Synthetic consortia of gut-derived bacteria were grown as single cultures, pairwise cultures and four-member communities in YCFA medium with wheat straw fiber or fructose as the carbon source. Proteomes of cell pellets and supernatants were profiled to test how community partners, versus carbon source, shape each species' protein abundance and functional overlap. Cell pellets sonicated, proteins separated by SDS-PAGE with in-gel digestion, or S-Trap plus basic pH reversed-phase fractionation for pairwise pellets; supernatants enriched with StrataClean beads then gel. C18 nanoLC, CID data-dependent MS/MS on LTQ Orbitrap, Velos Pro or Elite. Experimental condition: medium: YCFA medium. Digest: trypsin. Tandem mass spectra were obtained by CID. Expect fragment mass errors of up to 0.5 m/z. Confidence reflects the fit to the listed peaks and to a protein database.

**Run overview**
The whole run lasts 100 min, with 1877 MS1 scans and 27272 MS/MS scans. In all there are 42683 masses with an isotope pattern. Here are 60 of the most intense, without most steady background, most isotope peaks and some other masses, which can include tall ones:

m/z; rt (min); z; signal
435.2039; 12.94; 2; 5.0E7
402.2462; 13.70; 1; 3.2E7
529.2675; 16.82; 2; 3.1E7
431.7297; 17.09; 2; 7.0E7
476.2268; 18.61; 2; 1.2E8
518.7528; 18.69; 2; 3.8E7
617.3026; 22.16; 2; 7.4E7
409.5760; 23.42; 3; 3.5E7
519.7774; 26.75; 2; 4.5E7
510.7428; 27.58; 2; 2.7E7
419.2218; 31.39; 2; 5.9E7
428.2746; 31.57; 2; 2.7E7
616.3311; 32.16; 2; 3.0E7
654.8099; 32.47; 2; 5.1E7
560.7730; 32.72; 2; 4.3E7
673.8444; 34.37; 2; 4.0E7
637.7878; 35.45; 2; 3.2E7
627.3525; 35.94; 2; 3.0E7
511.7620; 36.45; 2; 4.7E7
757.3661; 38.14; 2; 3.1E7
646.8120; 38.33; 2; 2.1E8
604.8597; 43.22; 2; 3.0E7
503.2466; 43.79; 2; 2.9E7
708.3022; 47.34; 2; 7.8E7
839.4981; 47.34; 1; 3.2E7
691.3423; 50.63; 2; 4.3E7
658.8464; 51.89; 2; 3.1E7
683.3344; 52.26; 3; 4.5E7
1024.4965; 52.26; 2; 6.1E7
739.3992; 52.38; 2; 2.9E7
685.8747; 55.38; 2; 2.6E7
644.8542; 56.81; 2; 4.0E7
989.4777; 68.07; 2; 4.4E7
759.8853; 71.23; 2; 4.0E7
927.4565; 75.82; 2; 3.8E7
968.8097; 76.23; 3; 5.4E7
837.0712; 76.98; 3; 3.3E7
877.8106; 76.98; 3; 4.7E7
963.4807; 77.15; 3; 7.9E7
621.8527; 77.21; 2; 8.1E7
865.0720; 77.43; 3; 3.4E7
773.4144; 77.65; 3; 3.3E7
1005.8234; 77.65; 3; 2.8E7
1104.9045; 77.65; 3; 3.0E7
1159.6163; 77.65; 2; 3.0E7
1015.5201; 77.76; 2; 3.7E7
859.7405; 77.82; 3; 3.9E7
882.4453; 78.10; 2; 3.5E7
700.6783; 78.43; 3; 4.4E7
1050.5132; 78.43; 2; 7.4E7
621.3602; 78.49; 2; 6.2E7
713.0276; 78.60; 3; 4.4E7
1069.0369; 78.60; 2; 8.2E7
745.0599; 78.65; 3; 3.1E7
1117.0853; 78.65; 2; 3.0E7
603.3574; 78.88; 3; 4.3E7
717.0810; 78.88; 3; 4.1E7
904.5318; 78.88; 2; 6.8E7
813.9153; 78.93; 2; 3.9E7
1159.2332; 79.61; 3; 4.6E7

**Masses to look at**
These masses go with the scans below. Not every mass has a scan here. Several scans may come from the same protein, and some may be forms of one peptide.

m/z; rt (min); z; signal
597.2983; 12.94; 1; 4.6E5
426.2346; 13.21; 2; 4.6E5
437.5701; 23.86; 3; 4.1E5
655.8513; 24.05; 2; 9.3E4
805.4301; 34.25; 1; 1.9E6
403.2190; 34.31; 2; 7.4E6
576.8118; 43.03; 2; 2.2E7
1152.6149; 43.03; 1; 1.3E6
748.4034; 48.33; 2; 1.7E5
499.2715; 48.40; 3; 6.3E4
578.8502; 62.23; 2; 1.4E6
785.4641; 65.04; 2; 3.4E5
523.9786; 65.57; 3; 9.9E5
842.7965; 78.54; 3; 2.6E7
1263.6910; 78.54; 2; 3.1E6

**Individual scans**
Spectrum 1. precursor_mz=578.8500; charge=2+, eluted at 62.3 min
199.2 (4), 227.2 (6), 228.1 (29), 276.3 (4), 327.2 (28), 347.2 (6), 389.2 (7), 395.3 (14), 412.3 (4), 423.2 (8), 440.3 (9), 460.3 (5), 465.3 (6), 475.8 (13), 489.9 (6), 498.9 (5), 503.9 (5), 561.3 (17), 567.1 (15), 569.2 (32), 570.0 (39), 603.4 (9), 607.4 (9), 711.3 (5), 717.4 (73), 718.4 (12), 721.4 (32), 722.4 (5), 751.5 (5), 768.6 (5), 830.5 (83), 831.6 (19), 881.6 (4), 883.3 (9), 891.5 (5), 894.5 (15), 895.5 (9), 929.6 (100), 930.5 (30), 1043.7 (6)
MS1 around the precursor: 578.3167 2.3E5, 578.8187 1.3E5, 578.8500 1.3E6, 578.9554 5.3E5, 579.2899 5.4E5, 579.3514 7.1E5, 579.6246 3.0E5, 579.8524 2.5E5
Peptide candidates:
#1 LNVINTLLEK	99%
What each peak is: y8 = 929.6 | y7 = 830.5 | y6 = 717.4 | precursor-H2O++ = 570.0 | y8 isotope = 930.5 | b2 = 228.1 | b3 = 327.2 | y7 isotope = 831.6 | y6 isotope = 718.4 | y5 = 603.4 | b4 = 440.3 | b4-NH3 = 423.2 | y3 = 389.2 | y8++ = 465.3 | y9 = 1043.7 | b7 = 768.6 | b7-NH3 = 751.5 | a4 = 412.3 | y2 = 276.3 | b8 = 881.6

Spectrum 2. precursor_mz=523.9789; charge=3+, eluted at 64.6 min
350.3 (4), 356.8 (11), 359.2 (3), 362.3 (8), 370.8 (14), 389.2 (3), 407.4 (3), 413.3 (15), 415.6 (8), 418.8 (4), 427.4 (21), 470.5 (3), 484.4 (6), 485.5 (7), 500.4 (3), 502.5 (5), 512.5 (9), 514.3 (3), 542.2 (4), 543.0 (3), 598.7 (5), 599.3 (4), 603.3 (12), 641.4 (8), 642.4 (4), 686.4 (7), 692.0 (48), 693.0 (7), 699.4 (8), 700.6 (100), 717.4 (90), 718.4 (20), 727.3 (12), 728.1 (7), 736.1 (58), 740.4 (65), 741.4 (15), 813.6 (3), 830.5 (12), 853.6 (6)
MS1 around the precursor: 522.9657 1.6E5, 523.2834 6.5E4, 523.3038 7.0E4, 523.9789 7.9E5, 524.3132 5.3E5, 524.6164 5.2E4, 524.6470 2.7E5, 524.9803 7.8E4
Relative to scan 1, the neutral mass is about 413.23 Da heavier. The peaks in common include scan 1's y3, y5, y6 and y7. Moved by the same mass: that scan's b2 to 641.4 (b6 here), b3 to 740.4 (b7 here), b4 to 853.6 (b8 here).
Peptide candidates:
#1 VADKLNVINTLLEK	99%
What each peak is: y12++ = 700.6 | y6 = 717.4 | b7 = 740.4 | y13++ = 736.1 | b8++ = 427.4 | y6 isotope = 718.4 | b7 isotope = 741.4 | b7++ = 370.8 | y5 = 603.3 | y7 = 830.5 | y7++ = 415.6 | b6 = 641.4 | y6-H2O = 699.4 | b8 = 853.6 | y4 = 502.5 | b6 isotope = 642.4 | y3 = 389.2 | y6++ = 359.2

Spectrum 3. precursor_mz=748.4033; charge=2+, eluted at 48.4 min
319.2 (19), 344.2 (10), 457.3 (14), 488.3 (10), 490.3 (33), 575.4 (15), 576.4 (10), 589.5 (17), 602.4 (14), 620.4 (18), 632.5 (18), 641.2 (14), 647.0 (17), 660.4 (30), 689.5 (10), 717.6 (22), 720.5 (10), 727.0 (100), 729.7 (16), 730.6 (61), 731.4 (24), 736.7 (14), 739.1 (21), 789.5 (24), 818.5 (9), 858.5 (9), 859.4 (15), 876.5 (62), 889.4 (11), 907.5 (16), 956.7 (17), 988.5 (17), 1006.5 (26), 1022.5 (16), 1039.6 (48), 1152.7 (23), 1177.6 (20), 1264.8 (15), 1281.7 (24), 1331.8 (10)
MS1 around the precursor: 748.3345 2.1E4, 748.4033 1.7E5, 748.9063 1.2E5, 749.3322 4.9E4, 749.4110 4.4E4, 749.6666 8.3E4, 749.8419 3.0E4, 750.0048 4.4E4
Peptide candidates:
#1 TIELYSEAVK(+43.01)TAK	90%
What each peak is: y8 = 876.5 | y9 = 1039.6 | y4 = 490.3 | y6 = 660.4 | b9 = 1006.5 | y11 = 1281.7 | y7 = 789.5 | y10 = 1152.7 | b10 = 1177.6 | y3 = 319.2 | b5 = 620.4 | y11-H2O++ = 632.5 | y5 = 589.5 | b9-H2O = 988.5 | b8 = 907.5 | y9-NH3 = 1022.5 | b4 = 457.3 | b5-H2O = 602.4 | b8-H2O = 889.4 | b12-H2O = 1331.8 | b3 = 344.2 | y8-H2O = 858.5

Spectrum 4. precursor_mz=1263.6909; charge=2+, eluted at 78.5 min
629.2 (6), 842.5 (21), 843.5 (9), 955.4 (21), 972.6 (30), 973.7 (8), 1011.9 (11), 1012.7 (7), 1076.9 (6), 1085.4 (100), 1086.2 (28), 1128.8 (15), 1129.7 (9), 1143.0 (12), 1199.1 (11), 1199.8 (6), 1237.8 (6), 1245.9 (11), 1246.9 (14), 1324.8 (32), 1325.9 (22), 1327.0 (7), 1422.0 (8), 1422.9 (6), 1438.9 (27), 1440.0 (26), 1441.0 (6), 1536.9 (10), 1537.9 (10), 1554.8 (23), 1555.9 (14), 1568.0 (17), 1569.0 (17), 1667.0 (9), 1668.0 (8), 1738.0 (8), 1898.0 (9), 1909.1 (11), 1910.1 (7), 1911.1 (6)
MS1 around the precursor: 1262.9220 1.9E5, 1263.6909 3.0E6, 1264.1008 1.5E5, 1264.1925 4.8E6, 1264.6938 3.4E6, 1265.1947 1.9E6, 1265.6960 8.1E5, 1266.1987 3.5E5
Peptide candidates:
#1 EIDFLGNAVENPVRPFVAILGGAK	99%
What each peak is: y21++ = 1085.4 | y13 = 1324.8 | y10 = 972.6 | y14 = 1438.9 | y14 isotope = 1440.0 | b14 = 1554.8 | y13 isotope = 1325.9 | y19++ = 955.4 | b8-H2O = 842.5 | y15 isotope = 1569.0 | y15 = 1568.0 | y11 = 1128.8 | b14 isotope = 1555.9 | y20++ = 1011.9 | y23++ = 1199.1 | y19 = 1909.1 | b14-H2O = 1536.9 | b14-H2O isotope = 1537.9 | y11 isotope = 1129.7 | b17 = 1898.0 | y16 = 1667.0 | y10 isotope = 973.7 | y16 isotope = 1668.0 | y17 = 1738.0 | y19 isotope = 1910.1

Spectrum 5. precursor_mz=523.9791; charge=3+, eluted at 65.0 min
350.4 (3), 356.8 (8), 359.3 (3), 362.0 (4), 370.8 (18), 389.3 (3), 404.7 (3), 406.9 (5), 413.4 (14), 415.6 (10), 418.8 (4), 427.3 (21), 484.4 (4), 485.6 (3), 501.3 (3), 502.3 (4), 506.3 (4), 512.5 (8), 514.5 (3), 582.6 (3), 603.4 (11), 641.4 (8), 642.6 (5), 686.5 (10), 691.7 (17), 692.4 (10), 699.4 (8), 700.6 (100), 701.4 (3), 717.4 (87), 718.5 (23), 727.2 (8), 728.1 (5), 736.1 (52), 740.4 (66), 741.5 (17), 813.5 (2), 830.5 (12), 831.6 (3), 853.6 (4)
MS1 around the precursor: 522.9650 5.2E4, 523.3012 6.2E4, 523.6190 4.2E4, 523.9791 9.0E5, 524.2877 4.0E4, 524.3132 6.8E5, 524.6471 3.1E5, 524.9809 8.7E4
Same precursor as scan 2 and at about the same time. Recurring here: scan 2's y4, y5, y6, y6++, y7, y7++, y12++ and y13++.
Peptide candidates:
#1 VADKLNVINTLLEK	99%
What each peak is: y12++ = 700.6 | y6 = 717.4 | b7 = 740.4 | y13++ = 736.1 | y6 isotope = 718.5 | b8++ = 427.3 | b7++ = 370.8 | b7 isotope = 741.5 | y7 = 830.5 | y5 = 603.4 | y7++ = 415.6 | y6-H2O = 699.4 | b6 = 641.4 | y4 = 502.3 | b8 = 853.6 | y3 = 389.3 | y7 isotope = 831.6 | y6++ = 359.3 | y7-NH3 = 813.5

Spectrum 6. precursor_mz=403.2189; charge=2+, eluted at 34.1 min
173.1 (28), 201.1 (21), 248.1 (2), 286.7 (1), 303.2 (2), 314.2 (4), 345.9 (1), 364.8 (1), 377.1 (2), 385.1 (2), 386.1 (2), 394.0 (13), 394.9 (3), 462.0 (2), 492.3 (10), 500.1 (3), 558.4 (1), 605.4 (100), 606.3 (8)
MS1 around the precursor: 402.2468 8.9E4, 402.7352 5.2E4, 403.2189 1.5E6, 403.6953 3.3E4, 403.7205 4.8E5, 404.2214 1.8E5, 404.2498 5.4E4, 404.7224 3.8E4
Peptide candidates:
#1 SLLDETK	95%
What each peak is: y5 = 605.4 | a2 = 173.1 | b2 = 201.1 | precursor-H2O++ = 394.0 | y4 = 492.3 | y5 isotope = 606.3 | b3 = 314.2 | y2 = 248.1

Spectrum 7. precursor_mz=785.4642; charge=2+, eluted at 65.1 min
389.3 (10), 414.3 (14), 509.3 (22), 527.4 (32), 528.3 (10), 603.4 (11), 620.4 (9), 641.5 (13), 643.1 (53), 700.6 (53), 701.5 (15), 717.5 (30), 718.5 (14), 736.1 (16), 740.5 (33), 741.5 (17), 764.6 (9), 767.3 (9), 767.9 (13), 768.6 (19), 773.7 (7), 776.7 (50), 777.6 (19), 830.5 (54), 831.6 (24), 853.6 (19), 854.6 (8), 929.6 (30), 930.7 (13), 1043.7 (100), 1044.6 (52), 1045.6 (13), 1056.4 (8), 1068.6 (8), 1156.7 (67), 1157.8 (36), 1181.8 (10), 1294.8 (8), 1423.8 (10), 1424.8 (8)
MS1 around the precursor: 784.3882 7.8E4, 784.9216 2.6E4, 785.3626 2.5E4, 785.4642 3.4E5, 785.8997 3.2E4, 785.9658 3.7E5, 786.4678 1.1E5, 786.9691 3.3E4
The same neutral mass as scan 2, at another charge and at about the same time. Recurring here: scan 2's b7, b8, y3, y5, y6, y7, y12++ and y13++.
Peptide candidates:
#1 VADKLNVINTLLEK	99%
What each peak is: y9 = 1043.7 | y10 = 1156.7 | y7 = 830.5 | y11++ = 643.1 | y12++ = 700.6 | y9 isotope = 1044.6 | precursor-H2O++ = 776.7 | y10 isotope = 1157.8 | b7 = 740.5 | b5 = 527.4 | y6 = 717.5 | y8 = 929.6 | y7 isotope = 831.6 | b5-H2O = 509.3 | b8 = 853.6 | b7 isotope = 741.5 | y13++ = 736.1 | y6 isotope = 718.5 | b4 = 414.3 | b6 = 641.5 | y8 isotope = 930.7 | y5 = 603.4 | y3 = 389.3 | b11 = 1181.8 | b5 isotope = 528.3 | b13 = 1423.8 | b8 isotope = 854.6 | b13 isotope = 1424.8 | b12 = 1294.8 | b10 = 1068.6

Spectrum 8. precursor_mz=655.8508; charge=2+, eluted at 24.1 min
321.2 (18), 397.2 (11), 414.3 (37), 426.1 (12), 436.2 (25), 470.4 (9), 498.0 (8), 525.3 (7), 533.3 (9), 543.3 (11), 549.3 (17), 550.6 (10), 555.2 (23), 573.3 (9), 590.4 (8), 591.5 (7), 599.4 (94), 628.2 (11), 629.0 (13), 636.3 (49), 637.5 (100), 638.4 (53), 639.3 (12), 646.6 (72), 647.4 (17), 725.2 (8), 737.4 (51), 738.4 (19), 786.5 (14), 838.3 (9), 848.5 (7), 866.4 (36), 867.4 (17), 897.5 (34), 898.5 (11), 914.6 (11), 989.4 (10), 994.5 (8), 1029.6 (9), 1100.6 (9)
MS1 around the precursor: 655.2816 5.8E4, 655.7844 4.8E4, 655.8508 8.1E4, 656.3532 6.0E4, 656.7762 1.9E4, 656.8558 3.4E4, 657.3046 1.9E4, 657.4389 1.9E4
Peptide candidates:
#1 IPADKEGADIGPK	99%
What each peak is: y12++ = 599.4 | precursor-H2O++ = 646.6 | b6-H2O = 636.3 | y4 = 414.3 | b9 = 897.5 | y8 = 786.5 | y9 = 914.6 | b9 isotope = 898.5 | b4 = 397.2 | y11 = 1100.6 | y10 = 1029.6 | y12-H2O++ = 590.4 | b5 = 525.3

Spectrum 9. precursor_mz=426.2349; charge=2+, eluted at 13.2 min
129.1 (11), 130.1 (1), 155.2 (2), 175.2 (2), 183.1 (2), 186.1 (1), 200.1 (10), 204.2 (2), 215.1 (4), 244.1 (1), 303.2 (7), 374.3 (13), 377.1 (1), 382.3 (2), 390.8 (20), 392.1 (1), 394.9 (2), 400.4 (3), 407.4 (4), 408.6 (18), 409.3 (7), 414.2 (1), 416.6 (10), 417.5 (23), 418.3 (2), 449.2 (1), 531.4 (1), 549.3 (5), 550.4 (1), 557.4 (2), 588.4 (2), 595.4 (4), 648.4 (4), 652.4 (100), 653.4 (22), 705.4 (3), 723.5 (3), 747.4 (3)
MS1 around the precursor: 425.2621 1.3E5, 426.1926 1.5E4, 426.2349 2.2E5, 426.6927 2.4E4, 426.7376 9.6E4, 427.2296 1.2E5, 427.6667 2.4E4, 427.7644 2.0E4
Peptide candidates:
#1 AKGYEVGK	95%
What each peak is: y6 = 652.4 | precursor-H2O++ = 417.5 | y6 isotope = 653.4 | y7++ = 390.8 | y1-H2O = 129.1 | b2 = 200.1 | y3 = 303.2 | b5 = 549.3 | y5 = 595.4 | b6 = 648.4 | b7 = 705.4 | y2 = 204.2 | b5 isotope = 550.4

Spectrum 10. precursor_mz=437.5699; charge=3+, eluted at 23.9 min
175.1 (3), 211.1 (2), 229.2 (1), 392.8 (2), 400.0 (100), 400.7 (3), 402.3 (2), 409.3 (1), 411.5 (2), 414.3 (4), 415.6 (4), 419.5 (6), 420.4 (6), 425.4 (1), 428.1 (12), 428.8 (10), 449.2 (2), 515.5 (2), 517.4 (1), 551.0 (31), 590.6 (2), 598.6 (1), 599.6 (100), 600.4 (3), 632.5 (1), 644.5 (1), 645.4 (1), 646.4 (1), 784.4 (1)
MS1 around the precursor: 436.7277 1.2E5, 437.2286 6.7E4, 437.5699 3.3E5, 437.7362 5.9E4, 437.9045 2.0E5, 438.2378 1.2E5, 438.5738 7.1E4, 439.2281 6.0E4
Peptide candidates:
#1 IPADKEGADIGPK	90%
What each peak is: y12+++ = 400.0 | y12++ = 599.6 | y11++ = 551.0 | y4 = 414.3 | y10++ = 515.5

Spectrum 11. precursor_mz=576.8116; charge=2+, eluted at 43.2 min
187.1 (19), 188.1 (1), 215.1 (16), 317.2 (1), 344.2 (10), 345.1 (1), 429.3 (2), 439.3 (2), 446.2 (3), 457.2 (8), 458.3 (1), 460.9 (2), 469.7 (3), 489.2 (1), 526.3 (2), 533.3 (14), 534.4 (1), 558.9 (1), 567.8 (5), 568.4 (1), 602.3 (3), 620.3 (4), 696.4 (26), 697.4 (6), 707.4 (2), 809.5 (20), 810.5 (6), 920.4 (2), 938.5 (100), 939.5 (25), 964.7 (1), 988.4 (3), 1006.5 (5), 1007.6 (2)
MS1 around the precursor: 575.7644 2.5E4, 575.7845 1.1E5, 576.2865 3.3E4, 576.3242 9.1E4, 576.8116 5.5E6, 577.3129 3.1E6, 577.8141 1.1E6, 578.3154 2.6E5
Against scan 3, the neutral mass is about 343.18 Da lighter. Recurring here: that scan's b3, b4, b5 and b9. Moved by the same mass: that scan's y6 to 317.2 (y3 here), y7 to 446.2 (y4 here), y8 to 533.3 (y5 here), y9 to 696.4 (y6 here), y10 to 809.5 (y7 here).
Peptide candidates:
#1 TIELYSEAVK	99%
What each peak is: y8 = 938.5 | y6 = 696.4 | y8 isotope = 939.5 | y7 = 809.5 | a2 = 187.1 | b2 = 215.1 | y5 = 533.3 | b3 = 344.2 | b4 = 457.2 | y6 isotope = 697.4 | y7 isotope = 810.5 | precursor-H2O++ = 567.8 | b9 = 1006.5 | b5 = 620.3 | b5-H2O = 602.3 | y4 = 446.2 | b9-H2O = 988.4 | y8++ = 469.7 | b6 = 707.4 | y8-H2O = 920.4 | b9 isotope = 1007.6 | y3 = 317.2 | b4 isotope = 458.3 | y5 isotope = 534.4

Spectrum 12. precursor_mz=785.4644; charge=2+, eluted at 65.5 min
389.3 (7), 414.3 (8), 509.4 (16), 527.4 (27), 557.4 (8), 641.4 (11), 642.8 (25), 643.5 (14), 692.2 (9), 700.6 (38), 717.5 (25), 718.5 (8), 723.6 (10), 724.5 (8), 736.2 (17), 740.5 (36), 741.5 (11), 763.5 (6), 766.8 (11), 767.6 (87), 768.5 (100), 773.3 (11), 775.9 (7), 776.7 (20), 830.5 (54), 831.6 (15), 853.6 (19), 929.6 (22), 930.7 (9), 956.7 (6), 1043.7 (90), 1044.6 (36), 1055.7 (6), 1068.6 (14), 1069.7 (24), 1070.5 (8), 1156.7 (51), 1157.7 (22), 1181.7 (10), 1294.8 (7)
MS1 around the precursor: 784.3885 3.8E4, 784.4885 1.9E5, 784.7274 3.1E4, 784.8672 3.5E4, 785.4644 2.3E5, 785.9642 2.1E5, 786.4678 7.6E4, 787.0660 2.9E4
Same precursor as scan 7 and at about the same time. Recurring here: scan 7's y3, y6, y7, y8, y9, y10, y12++ and y13++.
Peptide candidates:
#1 VADKLNVINTLLEK	99%
What each peak is: y9 = 1043.7 | y7 = 830.5 | y10 = 1156.7 | y12++ = 700.6 | b7 = 740.5 | y9 isotope = 1044.6 | b5 = 527.4 | y6 = 717.5 | y8 = 929.6 | y10 isotope = 1157.7 | precursor-H2O++ = 776.7 | b8 = 853.6 | y13++ = 736.2 | b5-H2O = 509.4 | y7 isotope = 831.6 | b10 = 1068.6 | b7 isotope = 741.5 | b6 = 641.4 | b11 = 1181.7 | y8 isotope = 930.7 | y6 isotope = 718.5 | b4 = 414.3 | y3 = 389.3 | b12 = 1294.8

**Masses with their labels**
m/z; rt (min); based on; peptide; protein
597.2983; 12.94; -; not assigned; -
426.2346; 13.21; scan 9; AKGYEVGK; pgk
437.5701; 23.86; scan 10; IPADKEGADIGPK; pgk
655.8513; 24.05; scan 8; IPADKEGADIGPK; pgk
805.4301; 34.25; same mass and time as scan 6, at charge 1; SLLDETK; pgk
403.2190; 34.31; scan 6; SLLDETK; pgk
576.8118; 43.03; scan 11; TIELYSEAVK; pgk
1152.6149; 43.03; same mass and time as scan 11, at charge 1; TIELYSEAVK; pgk
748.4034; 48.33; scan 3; TIELYSEAVK(+43.01)TAK; pgk
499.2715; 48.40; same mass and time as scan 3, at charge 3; TIELYSEAVK(+43.01)TAK; pgk
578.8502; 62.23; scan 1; LNVINTLLEK; pgk
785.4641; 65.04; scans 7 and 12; VADKLNVINTLLEK; pgk
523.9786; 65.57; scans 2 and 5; VADKLNVINTLLEK; pgk
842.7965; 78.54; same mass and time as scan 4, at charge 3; EIDFLGNAVENPVRPFVAILGGAK; pgk
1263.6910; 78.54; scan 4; EIDFLGNAVENPVRPFVAILGGAK; pgk

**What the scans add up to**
- Scans 1, 2, 3, 4, 5, 6, 7, 8, 9, 10, 11 and 12: 8 peptides of Phosphoglycerate kinase (pgk, A0A1M6EF15, Butyrivibrio fibrisolvens). These scans cover residues 187-224, 241-255 and 304-329 of its 412 residues.